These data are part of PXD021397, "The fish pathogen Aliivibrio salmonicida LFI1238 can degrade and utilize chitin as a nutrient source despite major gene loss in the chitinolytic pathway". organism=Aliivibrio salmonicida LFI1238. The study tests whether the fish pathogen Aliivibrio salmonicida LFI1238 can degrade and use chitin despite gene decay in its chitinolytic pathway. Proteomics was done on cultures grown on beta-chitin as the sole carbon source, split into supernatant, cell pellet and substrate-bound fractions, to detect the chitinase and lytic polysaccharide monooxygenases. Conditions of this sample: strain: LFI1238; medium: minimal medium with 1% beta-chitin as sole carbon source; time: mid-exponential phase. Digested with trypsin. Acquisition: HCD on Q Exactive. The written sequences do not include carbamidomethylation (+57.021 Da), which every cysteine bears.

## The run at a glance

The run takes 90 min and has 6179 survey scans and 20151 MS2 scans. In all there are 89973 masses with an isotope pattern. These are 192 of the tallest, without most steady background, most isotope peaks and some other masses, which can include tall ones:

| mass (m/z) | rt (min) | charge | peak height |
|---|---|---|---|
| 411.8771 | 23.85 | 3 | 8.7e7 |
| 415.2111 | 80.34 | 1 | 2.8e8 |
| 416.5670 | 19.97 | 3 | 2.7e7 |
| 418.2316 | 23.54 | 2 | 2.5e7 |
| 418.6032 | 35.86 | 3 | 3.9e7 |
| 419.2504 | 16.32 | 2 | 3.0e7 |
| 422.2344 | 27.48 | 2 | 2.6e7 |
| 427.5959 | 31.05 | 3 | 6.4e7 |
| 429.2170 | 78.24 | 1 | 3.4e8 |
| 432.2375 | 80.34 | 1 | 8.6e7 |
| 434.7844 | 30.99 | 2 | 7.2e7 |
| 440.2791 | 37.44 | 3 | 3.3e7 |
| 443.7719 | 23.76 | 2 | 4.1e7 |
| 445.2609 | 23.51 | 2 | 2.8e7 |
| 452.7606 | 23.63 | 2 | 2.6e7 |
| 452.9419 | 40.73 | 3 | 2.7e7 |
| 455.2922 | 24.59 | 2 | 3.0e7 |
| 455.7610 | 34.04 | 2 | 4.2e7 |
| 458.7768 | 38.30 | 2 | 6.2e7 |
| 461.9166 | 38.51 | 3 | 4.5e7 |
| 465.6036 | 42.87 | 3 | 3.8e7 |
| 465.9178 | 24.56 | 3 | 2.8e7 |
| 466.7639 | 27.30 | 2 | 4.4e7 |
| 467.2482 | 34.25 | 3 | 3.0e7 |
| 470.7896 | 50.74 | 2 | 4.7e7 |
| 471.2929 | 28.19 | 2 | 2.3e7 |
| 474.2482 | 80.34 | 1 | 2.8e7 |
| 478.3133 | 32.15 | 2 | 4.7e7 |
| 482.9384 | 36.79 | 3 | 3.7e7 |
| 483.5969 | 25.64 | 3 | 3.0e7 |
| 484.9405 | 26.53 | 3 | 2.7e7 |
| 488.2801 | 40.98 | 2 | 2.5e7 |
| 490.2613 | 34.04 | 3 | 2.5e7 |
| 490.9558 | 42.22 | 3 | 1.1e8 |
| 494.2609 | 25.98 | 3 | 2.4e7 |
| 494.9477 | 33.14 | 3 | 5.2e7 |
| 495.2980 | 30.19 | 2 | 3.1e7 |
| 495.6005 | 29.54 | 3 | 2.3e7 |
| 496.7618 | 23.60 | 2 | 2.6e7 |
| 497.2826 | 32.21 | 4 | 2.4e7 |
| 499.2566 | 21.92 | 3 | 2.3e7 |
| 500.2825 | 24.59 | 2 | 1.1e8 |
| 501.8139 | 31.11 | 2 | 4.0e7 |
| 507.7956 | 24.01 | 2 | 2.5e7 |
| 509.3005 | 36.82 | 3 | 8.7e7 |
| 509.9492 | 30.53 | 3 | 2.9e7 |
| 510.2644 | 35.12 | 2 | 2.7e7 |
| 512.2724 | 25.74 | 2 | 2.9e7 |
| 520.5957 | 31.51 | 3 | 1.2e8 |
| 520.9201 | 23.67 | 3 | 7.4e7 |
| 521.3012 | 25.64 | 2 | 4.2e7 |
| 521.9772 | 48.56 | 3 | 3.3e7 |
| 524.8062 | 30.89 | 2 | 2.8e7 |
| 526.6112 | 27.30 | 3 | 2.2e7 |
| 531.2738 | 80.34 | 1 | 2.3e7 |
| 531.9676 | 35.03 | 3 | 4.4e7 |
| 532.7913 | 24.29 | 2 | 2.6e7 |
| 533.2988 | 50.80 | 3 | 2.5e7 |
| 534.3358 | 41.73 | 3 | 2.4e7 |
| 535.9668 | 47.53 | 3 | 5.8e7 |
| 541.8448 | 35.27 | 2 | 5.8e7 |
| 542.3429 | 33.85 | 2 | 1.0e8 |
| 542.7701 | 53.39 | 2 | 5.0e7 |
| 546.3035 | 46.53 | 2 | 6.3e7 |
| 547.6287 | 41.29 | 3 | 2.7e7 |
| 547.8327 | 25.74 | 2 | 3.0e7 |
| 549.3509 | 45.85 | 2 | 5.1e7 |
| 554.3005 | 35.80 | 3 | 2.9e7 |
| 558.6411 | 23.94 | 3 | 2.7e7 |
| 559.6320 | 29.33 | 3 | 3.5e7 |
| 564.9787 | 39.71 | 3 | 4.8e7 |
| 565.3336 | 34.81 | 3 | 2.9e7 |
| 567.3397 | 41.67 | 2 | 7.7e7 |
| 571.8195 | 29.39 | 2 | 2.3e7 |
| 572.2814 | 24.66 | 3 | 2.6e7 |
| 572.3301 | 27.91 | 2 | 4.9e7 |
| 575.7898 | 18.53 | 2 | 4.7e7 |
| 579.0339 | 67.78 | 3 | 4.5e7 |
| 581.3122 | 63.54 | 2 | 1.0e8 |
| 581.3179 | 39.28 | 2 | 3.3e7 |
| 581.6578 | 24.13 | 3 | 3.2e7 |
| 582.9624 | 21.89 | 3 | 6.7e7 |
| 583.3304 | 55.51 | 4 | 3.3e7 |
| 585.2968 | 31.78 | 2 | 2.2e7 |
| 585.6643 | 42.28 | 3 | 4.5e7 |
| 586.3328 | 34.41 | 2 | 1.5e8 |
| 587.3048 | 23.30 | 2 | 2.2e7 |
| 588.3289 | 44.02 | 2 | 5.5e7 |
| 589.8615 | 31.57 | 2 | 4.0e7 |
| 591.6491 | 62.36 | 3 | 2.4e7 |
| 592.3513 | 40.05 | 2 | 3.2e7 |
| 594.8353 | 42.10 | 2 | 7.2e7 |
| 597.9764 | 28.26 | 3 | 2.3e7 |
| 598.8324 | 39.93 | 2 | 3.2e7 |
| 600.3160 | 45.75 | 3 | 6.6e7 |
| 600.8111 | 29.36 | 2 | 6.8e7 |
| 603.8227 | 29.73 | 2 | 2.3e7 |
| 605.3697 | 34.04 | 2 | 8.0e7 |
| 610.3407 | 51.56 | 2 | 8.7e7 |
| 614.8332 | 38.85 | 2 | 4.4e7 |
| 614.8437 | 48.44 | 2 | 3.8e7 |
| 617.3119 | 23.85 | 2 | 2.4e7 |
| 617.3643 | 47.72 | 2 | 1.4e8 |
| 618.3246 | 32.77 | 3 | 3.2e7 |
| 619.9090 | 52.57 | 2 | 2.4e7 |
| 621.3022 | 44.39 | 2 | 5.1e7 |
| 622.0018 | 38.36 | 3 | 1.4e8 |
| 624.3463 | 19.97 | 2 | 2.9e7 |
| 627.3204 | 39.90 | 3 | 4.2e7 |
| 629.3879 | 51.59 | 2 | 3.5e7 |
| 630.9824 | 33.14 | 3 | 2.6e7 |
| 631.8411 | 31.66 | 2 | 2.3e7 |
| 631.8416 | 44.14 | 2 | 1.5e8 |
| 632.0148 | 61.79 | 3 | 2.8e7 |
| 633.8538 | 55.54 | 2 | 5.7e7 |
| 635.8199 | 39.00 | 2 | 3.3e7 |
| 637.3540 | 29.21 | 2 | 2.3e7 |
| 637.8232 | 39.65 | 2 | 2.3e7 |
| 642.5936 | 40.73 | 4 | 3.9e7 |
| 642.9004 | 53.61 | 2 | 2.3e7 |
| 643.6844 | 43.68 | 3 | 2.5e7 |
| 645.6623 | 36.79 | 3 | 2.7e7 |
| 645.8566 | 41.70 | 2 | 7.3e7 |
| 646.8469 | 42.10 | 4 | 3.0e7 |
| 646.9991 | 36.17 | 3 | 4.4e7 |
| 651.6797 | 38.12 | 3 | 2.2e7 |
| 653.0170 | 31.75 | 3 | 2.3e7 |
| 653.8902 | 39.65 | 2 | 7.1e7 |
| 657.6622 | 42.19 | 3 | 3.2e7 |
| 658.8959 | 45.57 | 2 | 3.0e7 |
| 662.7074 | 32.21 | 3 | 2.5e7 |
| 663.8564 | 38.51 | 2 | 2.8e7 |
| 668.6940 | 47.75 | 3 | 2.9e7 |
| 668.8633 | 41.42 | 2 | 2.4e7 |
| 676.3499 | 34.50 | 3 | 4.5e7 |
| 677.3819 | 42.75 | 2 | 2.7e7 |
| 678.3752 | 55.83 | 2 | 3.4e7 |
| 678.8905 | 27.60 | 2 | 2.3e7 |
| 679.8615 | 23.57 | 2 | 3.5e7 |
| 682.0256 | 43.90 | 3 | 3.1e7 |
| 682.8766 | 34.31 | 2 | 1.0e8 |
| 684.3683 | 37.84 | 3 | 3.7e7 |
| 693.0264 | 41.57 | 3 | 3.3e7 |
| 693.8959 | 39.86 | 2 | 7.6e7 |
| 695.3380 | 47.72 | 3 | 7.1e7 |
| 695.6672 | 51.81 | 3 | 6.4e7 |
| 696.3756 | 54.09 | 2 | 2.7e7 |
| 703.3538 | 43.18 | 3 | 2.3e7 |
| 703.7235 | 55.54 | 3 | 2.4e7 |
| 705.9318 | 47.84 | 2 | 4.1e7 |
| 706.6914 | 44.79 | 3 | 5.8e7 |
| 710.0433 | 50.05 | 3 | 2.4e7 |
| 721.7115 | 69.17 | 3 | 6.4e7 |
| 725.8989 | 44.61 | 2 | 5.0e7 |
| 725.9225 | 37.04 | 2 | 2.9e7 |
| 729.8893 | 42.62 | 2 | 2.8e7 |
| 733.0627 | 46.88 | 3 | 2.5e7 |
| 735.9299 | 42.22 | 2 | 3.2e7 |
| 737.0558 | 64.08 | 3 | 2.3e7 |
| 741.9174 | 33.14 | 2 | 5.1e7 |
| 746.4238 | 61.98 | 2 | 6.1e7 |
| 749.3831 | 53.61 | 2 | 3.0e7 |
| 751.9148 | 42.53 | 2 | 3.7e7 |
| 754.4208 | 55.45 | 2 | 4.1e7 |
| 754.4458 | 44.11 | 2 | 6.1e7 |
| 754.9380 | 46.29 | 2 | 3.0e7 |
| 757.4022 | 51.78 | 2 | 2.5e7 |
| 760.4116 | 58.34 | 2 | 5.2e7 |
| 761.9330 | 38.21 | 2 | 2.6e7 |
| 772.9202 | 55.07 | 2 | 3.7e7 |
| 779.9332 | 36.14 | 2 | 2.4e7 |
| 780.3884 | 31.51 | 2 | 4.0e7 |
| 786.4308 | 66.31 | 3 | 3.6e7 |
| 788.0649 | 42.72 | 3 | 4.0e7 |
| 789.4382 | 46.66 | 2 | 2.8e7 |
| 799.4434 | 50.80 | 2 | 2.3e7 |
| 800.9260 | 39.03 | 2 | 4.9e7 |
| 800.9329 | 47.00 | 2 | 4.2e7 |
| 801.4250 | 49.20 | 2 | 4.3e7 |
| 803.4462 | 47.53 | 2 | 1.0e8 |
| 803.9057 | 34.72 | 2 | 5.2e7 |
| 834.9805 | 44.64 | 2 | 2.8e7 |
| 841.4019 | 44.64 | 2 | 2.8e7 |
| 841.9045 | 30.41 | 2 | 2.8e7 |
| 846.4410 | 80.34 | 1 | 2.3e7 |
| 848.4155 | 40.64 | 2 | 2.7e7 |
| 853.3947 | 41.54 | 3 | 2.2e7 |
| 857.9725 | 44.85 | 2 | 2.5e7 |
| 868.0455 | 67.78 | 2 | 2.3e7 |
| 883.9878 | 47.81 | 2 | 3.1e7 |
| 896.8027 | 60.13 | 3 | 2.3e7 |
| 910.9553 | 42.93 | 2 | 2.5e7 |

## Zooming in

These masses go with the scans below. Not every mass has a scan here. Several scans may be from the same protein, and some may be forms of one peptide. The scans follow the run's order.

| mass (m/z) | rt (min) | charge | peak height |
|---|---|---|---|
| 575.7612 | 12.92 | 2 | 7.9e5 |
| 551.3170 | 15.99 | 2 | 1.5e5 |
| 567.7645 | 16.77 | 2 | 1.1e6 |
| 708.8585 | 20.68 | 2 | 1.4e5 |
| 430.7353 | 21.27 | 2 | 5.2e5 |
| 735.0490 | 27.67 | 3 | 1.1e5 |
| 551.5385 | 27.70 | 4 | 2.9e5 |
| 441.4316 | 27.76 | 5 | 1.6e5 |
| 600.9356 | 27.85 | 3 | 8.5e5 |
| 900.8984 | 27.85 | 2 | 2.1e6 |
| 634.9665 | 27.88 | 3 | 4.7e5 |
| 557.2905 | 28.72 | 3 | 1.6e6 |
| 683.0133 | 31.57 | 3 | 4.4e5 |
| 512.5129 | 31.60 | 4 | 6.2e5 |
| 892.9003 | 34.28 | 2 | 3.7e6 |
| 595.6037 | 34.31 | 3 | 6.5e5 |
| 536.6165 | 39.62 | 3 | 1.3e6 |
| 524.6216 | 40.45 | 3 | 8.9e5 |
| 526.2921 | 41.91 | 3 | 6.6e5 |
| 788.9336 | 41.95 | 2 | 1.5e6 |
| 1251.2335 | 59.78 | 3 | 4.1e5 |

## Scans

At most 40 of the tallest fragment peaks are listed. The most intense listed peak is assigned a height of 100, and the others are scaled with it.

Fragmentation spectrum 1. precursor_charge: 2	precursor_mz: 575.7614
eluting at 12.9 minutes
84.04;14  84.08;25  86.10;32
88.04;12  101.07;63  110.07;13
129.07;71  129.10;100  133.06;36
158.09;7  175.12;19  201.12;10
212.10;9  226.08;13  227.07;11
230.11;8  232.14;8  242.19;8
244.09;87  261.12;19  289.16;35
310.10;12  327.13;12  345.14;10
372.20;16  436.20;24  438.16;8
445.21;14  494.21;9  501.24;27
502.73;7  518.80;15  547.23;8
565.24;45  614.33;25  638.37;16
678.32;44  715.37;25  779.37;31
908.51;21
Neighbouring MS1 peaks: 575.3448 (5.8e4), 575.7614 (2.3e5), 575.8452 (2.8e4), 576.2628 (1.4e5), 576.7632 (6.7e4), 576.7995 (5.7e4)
Fragment assignments: {"y1 +R": 175.12, "y2 +G": 232.14, "y3 +G": 289.16, "y4 +M(ox)": 436.20, "y5 +E": 565.24, "y6 +L": 678.32, "y7 +T": 779.37, "b2 +GA": 129.07, "b3 +D": 244.09, "y1-17": 158.09, "y4-64": 372.20, "y5-64": 501.24, "y5-18": 547.23, "y6-64": 614.33, "y7-64": 715.37, "y8-18^2+": 445.21, "y9-18^2+": 502.73, "b3-18": 226.08, "a2": 101.07, "internal QT-18": 212.10, "internal QT": 230.11, "internal DQT-18": 327.13, "internal DQT": 345.14, "imm. E-18": 84.04, "imm. L/I": 86.10, "imm. D": 88.04}
Leading candidate: GADQTLEM(ox)GGR 0.99
Source protein: Major outer membrane protein OmpU (ompU, B6END2)

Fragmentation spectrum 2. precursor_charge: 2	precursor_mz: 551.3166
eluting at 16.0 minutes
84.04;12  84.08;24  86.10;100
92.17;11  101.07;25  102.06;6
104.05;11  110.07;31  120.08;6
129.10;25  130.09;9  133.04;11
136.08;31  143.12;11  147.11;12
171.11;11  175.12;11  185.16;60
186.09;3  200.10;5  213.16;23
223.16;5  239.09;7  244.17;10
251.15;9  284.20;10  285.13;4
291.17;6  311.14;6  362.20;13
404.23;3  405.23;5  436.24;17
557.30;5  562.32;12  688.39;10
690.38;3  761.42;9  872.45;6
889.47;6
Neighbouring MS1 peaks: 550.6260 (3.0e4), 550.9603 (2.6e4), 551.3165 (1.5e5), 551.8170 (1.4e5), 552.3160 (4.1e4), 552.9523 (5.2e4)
Fragment assignments: {"y1 +K": 147.11, "y3 +GS": 291.17, "y4 +A": 362.20, "y6 +SL": 562.32, "y7 +Q": 690.38, "y8 +A": 761.42, "y9 +Q": 889.47, "b2 +LV": 213.16, "y1-18": 129.10, "y1-17": 130.09, "y9-17": 872.45, "y9-18^2+": 436.24, "a2": 185.16, "internal QA": 200.10, "imm. Q-17": 84.04, "imm. K-17": 84.08, "imm. L/I": 86.10, "imm. Q": 101.07}
Leading candidate: LVQAQSLAGSK 0.99
Source protein: Metal-dependent carboxypeptidase (VSAL_I1800, B6ENJ5)

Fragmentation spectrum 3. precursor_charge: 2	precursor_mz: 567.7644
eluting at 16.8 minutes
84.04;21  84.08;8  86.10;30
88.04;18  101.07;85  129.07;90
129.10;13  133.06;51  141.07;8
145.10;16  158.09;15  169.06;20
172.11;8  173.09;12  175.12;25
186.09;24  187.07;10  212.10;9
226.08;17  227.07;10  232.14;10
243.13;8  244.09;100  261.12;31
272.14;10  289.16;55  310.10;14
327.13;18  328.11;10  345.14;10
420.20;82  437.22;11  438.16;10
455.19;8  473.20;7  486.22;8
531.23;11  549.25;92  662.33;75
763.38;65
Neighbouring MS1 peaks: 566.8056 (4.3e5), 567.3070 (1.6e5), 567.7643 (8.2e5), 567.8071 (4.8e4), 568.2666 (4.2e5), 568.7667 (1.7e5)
Relative to scan 1, the neutral mass is about 15.99 Da lighter. Recurring here: scan 1's b2, b3, y1, y2 and y3. Moved by the same mass: that scan's y4 to 420.20, y5 to 549.25, y6 to 662.33, y7 to 763.38.
Fragment assignments: {"y1 +R": 175.12, "y2 +G": 232.14, "y3 +G": 289.16, "y4 +M": 420.20, "y5 +E": 549.25, "y6 +L": 662.33, "y7 +T": 763.38, "b2 +GA": 129.07, "b3 +D": 244.09, "b5 +QT": 473.20, "y1-17": 158.09, "y3-17": 272.14, "y5-18": 531.23, "y8-18^2+": 437.22, "b3-18": 226.08, "b5-18": 455.19, "a2": 101.07, "internal AD": 187.07, "internal LE": 243.13, "internal DQT-18": 327.13, "internal DQT": 345.14, "imm. E-18": 84.04, "imm. L/I": 86.10, "imm. D": 88.04}
Leading candidate: GADQTLEMGGR 0.99
Source protein: Major outer membrane protein OmpU (ompU, B6END2)

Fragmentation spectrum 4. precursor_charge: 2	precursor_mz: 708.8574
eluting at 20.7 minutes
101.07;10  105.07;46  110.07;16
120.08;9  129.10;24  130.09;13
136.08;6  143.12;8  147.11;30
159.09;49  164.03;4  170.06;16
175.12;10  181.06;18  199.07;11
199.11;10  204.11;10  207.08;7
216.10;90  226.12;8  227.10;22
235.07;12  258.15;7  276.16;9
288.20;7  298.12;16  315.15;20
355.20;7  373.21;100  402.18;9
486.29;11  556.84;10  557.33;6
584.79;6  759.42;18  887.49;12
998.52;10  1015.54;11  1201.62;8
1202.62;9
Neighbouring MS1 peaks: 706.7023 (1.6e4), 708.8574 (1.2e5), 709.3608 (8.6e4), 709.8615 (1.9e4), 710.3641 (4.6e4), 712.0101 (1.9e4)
Fragment assignments: {"y1 +K": 147.11, "y2 +E": 276.16, "y3 +P": 373.21, "y4 +L": 486.29, "y5 +A": 557.33, "y7 +TT": 759.42, "y8 +Q": 887.49, "y9 +Q": 1015.54, "y10 +W": 1201.62, "b2 +SQ": 216.10, "b3 +W": 402.18, "y1-18": 129.10, "y1-17": 130.09, "y2-18": 258.15, "y3-18": 355.20, "y9-17": 998.52, "b2-17": 199.07, "internal PE-28": 199.11, "internal PE": 227.10, "internal QW": 315.15, "imm. Q": 101.07, "imm. W": 159.09, "y10 iso1": 1202.62}
Leading candidate: SQWQQTTALPEK 0.99
Source protein: Metal-dependent carboxypeptidase (VSAL_I1800, B6ENJ5)

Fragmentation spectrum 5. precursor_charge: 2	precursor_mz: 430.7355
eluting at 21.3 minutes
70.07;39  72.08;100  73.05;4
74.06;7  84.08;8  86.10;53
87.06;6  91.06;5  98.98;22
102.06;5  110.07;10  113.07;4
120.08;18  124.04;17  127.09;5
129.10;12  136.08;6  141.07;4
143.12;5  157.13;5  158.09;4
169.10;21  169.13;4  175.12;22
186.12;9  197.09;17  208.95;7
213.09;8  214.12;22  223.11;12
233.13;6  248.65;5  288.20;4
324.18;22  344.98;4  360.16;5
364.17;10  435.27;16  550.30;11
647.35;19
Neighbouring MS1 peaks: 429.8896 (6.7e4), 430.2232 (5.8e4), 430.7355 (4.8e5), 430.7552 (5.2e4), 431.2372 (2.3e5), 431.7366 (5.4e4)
Fragment assignments: {"y1 +R": 175.12, "y2 +I": 288.20, "y3 +F": 435.27, "y4 +D": 550.30, "y5 +P": 647.35, "y5^2+": 324.18, "b2 +VN": 214.12, "y1-17": 158.09, "b2-17": 197.09, "a2": 186.12, "internal PD": 213.09, "internal PDF": 360.16, "imm. P": 70.07, "imm. V": 72.08, "imm. L/I": 86.10, "imm. N": 87.06, "imm. F": 120.08}
Leading candidate: VNPDFIR 0.99
Source protein: Metal-dependent carboxypeptidase (VSAL_I1800, B6ENJ5)

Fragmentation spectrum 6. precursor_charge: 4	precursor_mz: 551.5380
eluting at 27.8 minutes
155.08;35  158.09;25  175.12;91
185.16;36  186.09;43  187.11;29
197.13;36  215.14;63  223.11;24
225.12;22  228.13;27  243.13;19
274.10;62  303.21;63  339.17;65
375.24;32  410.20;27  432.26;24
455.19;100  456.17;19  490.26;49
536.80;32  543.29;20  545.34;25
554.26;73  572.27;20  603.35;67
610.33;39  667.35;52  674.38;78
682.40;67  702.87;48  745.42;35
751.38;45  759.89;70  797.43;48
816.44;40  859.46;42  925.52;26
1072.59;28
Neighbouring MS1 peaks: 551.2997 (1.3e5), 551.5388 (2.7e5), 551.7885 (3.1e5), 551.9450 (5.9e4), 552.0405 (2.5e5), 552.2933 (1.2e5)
Fragment assignments: {"y1 +R": 175.12, "y2 +K": 303.21, "y3 +E": 432.26, "y4 +L": 545.34, "y5 +H": 682.40, "y6 +D": 797.43, "y7 +K": 925.52, "y8 +F": 1072.59, "y8^2+": 536.80, "y9^2+ +F": 610.33, "y10^2+ +N": 667.35, "y11^2+ +A": 702.87, "y12^2+ +N": 759.89, "y13^2+ +L": 816.44, "b6": 572.27, "y1-17": 158.09, "y12-17^2+": 751.38, "b5-18": 455.19, "b5-17": 456.17, "b6-18": 554.26, "internal NA": 186.09, "internal LE-28": 215.14, "internal LE-18": 225.12, "internal LN": 228.13, "internal LE": 243.13, "internal TGD": 274.10}
Leading candidate: QATGDVLNANFFKDHLEKR 0.99
Source protein: Metal-dependent carboxypeptidase (VSAL_I1800, B6ENJ5)

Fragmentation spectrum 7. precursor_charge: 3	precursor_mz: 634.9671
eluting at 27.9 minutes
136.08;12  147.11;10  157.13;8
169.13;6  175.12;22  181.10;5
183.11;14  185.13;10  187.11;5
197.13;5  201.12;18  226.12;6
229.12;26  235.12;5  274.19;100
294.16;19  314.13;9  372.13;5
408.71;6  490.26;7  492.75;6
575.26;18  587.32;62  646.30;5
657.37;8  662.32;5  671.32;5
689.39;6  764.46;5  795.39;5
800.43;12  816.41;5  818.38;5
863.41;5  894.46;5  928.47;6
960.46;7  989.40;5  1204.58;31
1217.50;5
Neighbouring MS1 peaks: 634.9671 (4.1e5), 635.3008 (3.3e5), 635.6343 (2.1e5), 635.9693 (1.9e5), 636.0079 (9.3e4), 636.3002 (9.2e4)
Fragment assignments: {"y1 +R": 175.12, "y2 +V": 274.19, "y4 +TD": 490.26, "y5 +P": 587.32, "y5^2+": 294.16, "y8 +GGV": 800.43, "y9 +C": 960.46, "y11 +PF": 1204.58, "y12^2+ +H": 671.32, "b2 +LD": 229.12, "b11": 1217.50, "y12-18^2+": 662.32, "a2": 201.12, "internal VP-28": 169.13, "internal VS": 187.11, "internal VP": 197.13, "internal HP": 235.12, "internal PTD": 314.13, "internal SM(ox)H": 372.13}
Leading candidate: LDVSM(ox)HPFCGGVPTDVR 0.99
Source protein: Metal-dependent carboxypeptidase (VSAL_I1800, B6ENJ5)

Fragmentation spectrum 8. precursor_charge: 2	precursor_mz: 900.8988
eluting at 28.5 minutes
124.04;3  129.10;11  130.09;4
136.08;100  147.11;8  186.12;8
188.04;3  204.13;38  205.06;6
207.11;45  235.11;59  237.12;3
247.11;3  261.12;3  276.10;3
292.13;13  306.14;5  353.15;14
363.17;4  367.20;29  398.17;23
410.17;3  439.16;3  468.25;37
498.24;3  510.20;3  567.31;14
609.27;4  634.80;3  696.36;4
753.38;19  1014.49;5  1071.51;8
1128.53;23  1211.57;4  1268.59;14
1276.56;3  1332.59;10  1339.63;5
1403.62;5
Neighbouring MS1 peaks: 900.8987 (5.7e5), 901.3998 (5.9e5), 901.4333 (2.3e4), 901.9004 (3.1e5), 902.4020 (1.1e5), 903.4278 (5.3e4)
Fragment assignments: {"y1 +K": 147.11, "y2 +G": 204.13, "y3 +Y": 367.20, "y4 +T": 468.25, "y5 +V": 567.31, "y6 +E": 696.36, "y7 +G": 753.38, "y9 +NF": 1014.49, "y10 +G": 1071.51, "y11 +G": 1128.53, "y13 +GM(ox)": 1332.59, "y14 +A": 1403.62, "b2 +YA": 235.11, "b3 +Y": 398.17, "y1-18": 129.10, "y1-17": 130.09, "y2-18": 186.12, "y12-64": 1211.57, "y13-64": 1268.59, "y14-64": 1339.63, "b6-64": 609.27, "a2": 207.11, "internal GM(ox)": 205.06, "internal AGM(ox)": 276.10, "internal YAG": 292.13, "internal AYA": 306.14, "internal AYAG": 363.17, "internal YAGM(ox)": 439.16, "imm. Y": 136.08}
Leading candidate: YAYAGM(ox)GGNFGEVTYGK 0.99
Source protein: Major outer membrane protein OmpU (ompU, B6END2)

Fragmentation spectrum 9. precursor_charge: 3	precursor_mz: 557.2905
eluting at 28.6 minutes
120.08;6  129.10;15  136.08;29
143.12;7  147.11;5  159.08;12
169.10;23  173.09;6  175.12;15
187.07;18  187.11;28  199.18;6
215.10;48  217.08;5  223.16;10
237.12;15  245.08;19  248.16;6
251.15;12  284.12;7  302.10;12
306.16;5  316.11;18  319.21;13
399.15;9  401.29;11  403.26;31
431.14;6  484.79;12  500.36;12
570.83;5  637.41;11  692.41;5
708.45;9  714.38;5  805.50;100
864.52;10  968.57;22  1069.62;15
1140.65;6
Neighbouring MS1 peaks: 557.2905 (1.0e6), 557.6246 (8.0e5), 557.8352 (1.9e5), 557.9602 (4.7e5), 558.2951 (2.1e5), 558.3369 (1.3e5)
Fragment assignments: {"y1 +R": 175.12, "y3 +IL": 401.29, "y4 +V": 500.36, "y5 +H": 637.41, "y5^2+": 319.21, "y6 +A": 708.45, "y7 +P": 805.50, "y7^2+": 403.26, "y8 +Y": 968.57, "y8^2+": 484.79, "y9 +T": 1069.62, "y10 +A": 1140.65, "y10^2+": 570.83, "b2 +VD": 215.10, "a2": 187.11, "internal DA-28": 159.08, "internal PA": 169.10, "internal AT": 173.09, "internal DA": 187.07, "internal DE-28": 217.08, "internal DE": 245.08, "internal DAD": 302.10, "internal PAH": 306.16, "internal ADE": 316.11, "internal DADE": 431.14, "imm. Y": 136.08}
Leading candidate: VDADEATYPAHVILR 0.99
Source protein: Metal-dependent carboxypeptidase (VSAL_I1800, B6ENJ5)

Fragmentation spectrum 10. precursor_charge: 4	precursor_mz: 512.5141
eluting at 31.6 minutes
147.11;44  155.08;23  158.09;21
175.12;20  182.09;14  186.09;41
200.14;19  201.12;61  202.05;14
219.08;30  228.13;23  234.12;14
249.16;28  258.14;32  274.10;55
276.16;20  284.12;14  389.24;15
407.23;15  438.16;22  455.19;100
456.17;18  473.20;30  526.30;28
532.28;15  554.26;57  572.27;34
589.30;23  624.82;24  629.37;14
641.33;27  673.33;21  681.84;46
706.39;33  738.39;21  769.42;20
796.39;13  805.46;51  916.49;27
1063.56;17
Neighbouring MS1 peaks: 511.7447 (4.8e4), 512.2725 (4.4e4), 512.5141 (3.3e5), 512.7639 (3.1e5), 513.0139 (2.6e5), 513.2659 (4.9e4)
Relative to scan 6, the neutral mass is about 156.10 Da lighter. The peaks in common include that scan's b6. Shifted by that mass: that scan's y2 to 147.11 (y1 here), y3 to 276.16 (y2 here), y4 to 389.24 (y3 here), y5 to 526.30 (y4 here), y6 to 641.33 (y5 here).
Fragment assignments: {"y1 +K": 147.11, "y2 +E": 276.16, "y3 +L": 389.24, "y4 +H": 526.30, "y5 +D": 641.33, "y6 +K": 769.42, "y7 +F": 916.49, "y8 +F": 1063.56, "y8^2+": 532.28, "y9^2+ +N": 589.30, "y10^2+ +A": 624.82, "y11^2+ +N": 681.84, "y12^2+ +L": 738.39, "b5": 473.20, "b6 +V": 572.27, "y2-18": 258.14, "y11-17^2+": 673.33, "b2-18": 182.09, "b3-17": 284.12, "b5-18": 455.19, "b5-17": 456.17, "b6-18": 554.26, "internal NA-28": 158.09, "internal NA": 186.09, "internal LN-28": 200.14, "internal LN": 228.13, "internal TGD": 274.10}
Leading candidate: QATGDVLNANFFKDHLEK 0.99
Source protein: Metal-dependent carboxypeptidase (VSAL_I1800, B6ENJ5)

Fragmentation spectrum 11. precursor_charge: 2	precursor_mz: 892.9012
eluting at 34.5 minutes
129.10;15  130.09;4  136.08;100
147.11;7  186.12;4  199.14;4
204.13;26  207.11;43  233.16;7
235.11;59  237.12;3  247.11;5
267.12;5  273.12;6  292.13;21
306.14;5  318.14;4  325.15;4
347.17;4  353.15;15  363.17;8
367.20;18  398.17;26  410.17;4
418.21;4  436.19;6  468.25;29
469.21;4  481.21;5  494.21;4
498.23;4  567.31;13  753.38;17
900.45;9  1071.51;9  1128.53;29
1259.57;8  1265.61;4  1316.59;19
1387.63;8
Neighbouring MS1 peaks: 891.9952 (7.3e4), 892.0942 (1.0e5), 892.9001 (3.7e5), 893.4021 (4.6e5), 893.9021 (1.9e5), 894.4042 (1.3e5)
Relative to scan 8, this peptide measures about 16.00 Da lighter. Shared peaks include scan 8's y1, y2, y3, y4, y5, y7, y10 and y11. Moved by the same mass: that scan's y13 to 1316.59, y14 to 1387.63.
Fragment assignments: {"y1 +K": 147.11, "y2 +G": 204.13, "y3 +Y": 367.20, "y4 +T": 468.25, "y5 +V": 567.31, "y7 +GE": 753.38, "y8 +F": 900.45, "y10 +GN": 1071.51, "y11 +G": 1128.53, "y12 +M": 1259.57, "y13 +G": 1316.59, "y14 +A": 1387.63, "b2 +YA": 235.11, "b3 +Y": 398.17, "b4 +A": 469.21, "y1-18": 129.10, "y1-17": 130.09, "y2-18": 186.12, "a2": 207.11, "internal YAG": 292.13, "internal AYA": 306.14, "internal AYAG": 363.17, "imm. Y": 136.08}
Leading candidate: YAYAGMGGNFGEVTYGK 0.99
Source protein: Major outer membrane protein OmpU (ompU, B6END2)

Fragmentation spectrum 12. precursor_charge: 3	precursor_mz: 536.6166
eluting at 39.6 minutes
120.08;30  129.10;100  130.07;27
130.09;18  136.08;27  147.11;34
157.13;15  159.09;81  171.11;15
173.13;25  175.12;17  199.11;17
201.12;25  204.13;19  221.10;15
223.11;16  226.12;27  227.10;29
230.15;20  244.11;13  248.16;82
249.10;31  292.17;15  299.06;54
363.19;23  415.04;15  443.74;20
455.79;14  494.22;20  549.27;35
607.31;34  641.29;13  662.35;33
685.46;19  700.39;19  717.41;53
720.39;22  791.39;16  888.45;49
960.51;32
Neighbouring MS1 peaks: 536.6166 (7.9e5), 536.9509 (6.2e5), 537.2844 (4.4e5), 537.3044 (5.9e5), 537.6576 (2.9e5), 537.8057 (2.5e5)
Fragment assignments: {"y1 +K": 147.11, "y2 +T": 248.16, "y3 +D": 363.19, "y4 +W": 549.27, "y5 +L": 662.35, "y6 +E": 791.39, "y7 +P": 888.45, "b2 +IS": 201.12, "b5 +YKD": 607.31, "b6 +I": 720.39, "y1-18": 129.10, "y1-17": 130.09, "y2-18": 230.15, "a2": 173.13, "internal PE-28": 199.11, "internal PE": 227.10, "internal YK": 292.17, "internal SYKD": 494.22, "internal PELWD": 641.29, "imm. Y": 136.08, "imm. W": 159.09}
Leading candidate: ISYKDIPELWDTK 0.99
Source protein: Metal-dependent carboxypeptidase (VSAL_I1800, B6ENJ5)

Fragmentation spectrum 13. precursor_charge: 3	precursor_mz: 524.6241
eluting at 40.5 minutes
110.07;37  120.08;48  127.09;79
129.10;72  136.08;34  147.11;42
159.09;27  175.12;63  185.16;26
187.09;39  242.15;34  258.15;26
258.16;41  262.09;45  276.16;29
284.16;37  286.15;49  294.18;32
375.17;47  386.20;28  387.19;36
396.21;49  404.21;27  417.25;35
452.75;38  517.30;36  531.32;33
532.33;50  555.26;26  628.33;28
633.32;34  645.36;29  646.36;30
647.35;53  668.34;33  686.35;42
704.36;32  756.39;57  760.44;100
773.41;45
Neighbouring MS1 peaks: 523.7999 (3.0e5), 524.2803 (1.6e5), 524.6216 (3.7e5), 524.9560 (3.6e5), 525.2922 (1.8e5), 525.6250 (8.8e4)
Fragment assignments: {"y1 +K": 147.11, "y2 +E": 276.16, "y3 +Q": 404.21, "y4 +I": 517.30, "y5 +Q": 645.36, "y6 +Q": 773.41, "b2 +TC": 262.09, "b3 +L": 375.17, "b6 +PTL": 686.35, "y1-18": 129.10, "y2-18": 258.15, "y3-18": 386.20, "y3-17": 387.19, "y5-17": 628.33, "y6-17": 756.39, "b5-18": 555.26, "b6-18": 668.34}
Leading candidate: TCLPTLIQQIQEK 0.90
Source protein: Metal-dependent carboxypeptidase (VSAL_I1800, B6ENJ5)

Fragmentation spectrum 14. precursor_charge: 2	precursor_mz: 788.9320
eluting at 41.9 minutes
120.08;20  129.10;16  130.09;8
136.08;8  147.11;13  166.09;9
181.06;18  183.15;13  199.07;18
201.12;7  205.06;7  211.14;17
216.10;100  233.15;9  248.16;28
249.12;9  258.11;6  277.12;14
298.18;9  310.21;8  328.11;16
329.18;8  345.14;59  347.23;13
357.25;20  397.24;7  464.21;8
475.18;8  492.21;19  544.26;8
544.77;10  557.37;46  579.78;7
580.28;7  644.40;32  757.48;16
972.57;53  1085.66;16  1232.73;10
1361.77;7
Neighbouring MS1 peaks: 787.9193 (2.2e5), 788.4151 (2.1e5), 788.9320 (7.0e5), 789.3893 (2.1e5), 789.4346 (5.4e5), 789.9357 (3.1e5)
Fragment assignments: {"y1 +K": 147.11, "y2 +T": 248.16, "y3 +V": 347.23, "y5 +PL": 557.37, "y6 +S": 644.40, "y7 +L": 757.48, "y9 +SQ": 972.57, "y10 +I": 1085.66, "y11 +F": 1232.73, "y12 +E": 1361.77, "b2 +SQ": 216.10, "b3 +E": 345.14, "b4 +F": 492.21, "y1-18": 129.10, "y1-17": 130.09, "b2-17": 199.07, "b3-17": 328.11, "b4-17": 475.18, "a4": 464.21, "internal PL-28": 183.15, "internal IS": 201.12, "internal PL": 211.14, "internal EF-28": 249.12, "internal QE": 258.11, "internal EF": 277.12, "internal LSP": 298.18, "internal PLV": 310.21, "internal ISQ": 329.18, "internal SPLV": 397.24, "imm. F": 120.08}
Leading candidate: SQEFISQLSPLVTK 0.99
Source protein: Metal-dependent carboxypeptidase (VSAL_I1800, B6ENJ5)

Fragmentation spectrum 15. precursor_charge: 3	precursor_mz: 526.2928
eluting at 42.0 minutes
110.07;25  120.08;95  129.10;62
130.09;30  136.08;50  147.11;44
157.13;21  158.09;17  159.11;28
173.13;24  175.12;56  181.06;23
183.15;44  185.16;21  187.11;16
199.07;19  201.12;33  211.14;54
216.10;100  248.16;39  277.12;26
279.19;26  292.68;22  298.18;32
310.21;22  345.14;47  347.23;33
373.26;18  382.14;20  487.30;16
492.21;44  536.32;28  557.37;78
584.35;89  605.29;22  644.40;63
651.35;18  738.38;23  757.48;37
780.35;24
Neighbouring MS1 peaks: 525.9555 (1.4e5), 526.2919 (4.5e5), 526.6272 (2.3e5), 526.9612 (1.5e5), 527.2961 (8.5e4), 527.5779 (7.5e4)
The same neutral mass as scan 14, at another charge and at about the same time. The peaks in common include that scan's b3, b4, y1, y2, y3, y5, y6 and y7.
Fragment assignments: {"y1 +K": 147.11, "y2 +T": 248.16, "y3 +V": 347.23, "y5 +PL": 557.37, "y5^2+": 279.19, "y6 +S": 644.40, "y7 +L": 757.48, "b2 +SQ": 216.10, "b3 +E": 345.14, "b4 +F": 492.21, "b5 +I": 605.29, "y1-18": 129.10, "y1-17": 130.09, "b2-17": 199.07, "internal IS-28": 173.13, "internal PL-28": 183.15, "internal IS": 201.12, "internal PL": 211.14, "internal EF": 277.12, "internal LSP": 298.18, "internal PLV": 310.21, "imm. F": 120.08}
Leading candidate: SQEFISQLSPLVTK 0.99
Source protein: Metal-dependent carboxypeptidase (VSAL_I1800, B6ENJ5)

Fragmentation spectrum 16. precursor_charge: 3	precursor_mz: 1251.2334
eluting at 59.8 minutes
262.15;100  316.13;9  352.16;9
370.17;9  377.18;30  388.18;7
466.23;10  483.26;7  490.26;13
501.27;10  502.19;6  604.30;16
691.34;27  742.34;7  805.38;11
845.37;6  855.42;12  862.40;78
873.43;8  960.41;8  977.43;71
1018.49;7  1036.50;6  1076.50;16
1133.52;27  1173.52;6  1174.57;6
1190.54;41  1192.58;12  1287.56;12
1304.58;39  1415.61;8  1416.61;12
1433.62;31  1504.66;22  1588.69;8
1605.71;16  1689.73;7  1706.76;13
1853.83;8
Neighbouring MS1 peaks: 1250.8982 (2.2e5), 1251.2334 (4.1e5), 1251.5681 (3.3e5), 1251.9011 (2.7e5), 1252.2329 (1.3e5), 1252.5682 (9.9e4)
Fragment assignments: {"y2 +SR": 262.15, "y3 +D": 377.18, "y4 +L": 490.26, "y5 +N": 604.30, "y6 +S": 691.34, "y7 +N": 805.38, "y8 +G": 862.40, "y9 +D": 977.43, "y10 +V": 1076.50, "y11 +G": 1133.52, "y12 +G": 1190.54, "y13 +N": 1304.58, "y14 +E": 1433.62, "y15 +A": 1504.66, "y16 +T": 1605.71, "y17 +T": 1706.76, "y18 +F": 1853.83, "b4": 388.18, "b5 +I": 501.27, "b9": 873.43, "b10 +Y": 1036.50, "b12 +GV": 1192.58, "y8-17": 845.37, "y9-17": 960.41, "y12-17": 1173.52, "y13-17": 1287.56, "y14-18": 1415.61, "y14-17": 1416.61, "y16-17": 1588.69, "y17-17": 1689.73, "b4-18": 370.17, "b5-18": 483.26, "b8-18": 742.34, "b9-18": 855.42, "b10-18": 1018.49, "b12-18": 1174.57, "internal WE": 316.13, "internal WEGE": 502.19}
Leading candidate: GTTQISDGLYGVGFWEGEFTTAENGGVDGNSNLDSR via the M+1 peak 0.99
Source protein: Major outer membrane protein OmpU (ompU, B6END2)

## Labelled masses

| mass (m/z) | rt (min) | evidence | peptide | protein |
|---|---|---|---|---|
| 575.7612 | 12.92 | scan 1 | GADQTLEM(ox)GGR | ompU |
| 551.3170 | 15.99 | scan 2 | LVQAQSLAGSK | Metal-dependent carboxypeptidase (B6ENJ5) |
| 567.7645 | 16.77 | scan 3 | GADQTLEMGGR | ompU |
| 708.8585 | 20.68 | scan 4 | SQWQQTTALPEK | Metal-dependent carboxypeptidase (B6ENJ5) |
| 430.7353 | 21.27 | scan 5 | VNPDFIR | Metal-dependent carboxypeptidase (B6ENJ5) |
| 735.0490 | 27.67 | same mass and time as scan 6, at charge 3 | QATGDVLNANFFKDHLEKR | Metal-dependent carboxypeptidase (B6ENJ5) |
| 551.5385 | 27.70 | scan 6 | QATGDVLNANFFKDHLEKR | Metal-dependent carboxypeptidase (B6ENJ5) |
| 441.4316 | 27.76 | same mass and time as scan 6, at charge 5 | QATGDVLNANFFKDHLEKR | Metal-dependent carboxypeptidase (B6ENJ5) |
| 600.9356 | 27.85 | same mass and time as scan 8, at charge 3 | YAYAGM(ox)GGNFGEVTYGK | ompU |
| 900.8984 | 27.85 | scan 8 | YAYAGM(ox)GGNFGEVTYGK | ompU |
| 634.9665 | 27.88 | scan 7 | LDVSM(ox)HPFCGGVPTDVR | Metal-dependent carboxypeptidase (B6ENJ5) |
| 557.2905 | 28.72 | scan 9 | VDADEATYPAHVILR | Metal-dependent carboxypeptidase (B6ENJ5) |
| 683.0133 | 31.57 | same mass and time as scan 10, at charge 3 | QATGDVLNANFFKDHLEK | Metal-dependent carboxypeptidase (B6ENJ5) |
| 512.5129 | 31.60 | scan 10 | QATGDVLNANFFKDHLEK | Metal-dependent carboxypeptidase (B6ENJ5) |
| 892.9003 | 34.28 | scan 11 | YAYAGMGGNFGEVTYGK | ompU |
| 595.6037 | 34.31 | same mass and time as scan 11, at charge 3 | YAYAGMGGNFGEVTYGK | ompU |
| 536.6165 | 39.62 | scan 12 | ISYKDIPELWDTK | Metal-dependent carboxypeptidase (B6ENJ5) |
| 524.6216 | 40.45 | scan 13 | TCLPTLIQQIQEK | Metal-dependent carboxypeptidase (B6ENJ5) |
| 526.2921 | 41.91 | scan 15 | SQEFISQLSPLVTK | Metal-dependent carboxypeptidase (B6ENJ5) |
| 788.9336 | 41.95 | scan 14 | SQEFISQLSPLVTK | Metal-dependent carboxypeptidase (B6ENJ5) |
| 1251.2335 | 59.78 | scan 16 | GTTQISDGLYGVGFWEGEFTTAENGGVDGNSNLDSR via the M+1 peak | ompU |

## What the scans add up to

- Scans 1, 3, 8, 11 and 16: 3 peptides of Major outer membrane protein OmpU (ompU, B6END2). These scans cover residues 27-37 and 61-113 of its 333 residues.
- Scans 2, 4, 5, 6, 7, 9, 10, 12, 13, 14 and 15: 10 peptides of Metal-dependent carboxypeptidase (VSAL_I1800, B6ENJ5). These scans cover residues 85-107, 176-188, 226-242, 304-317, 339-360, 372-384 and 473-491 of its 494 residues.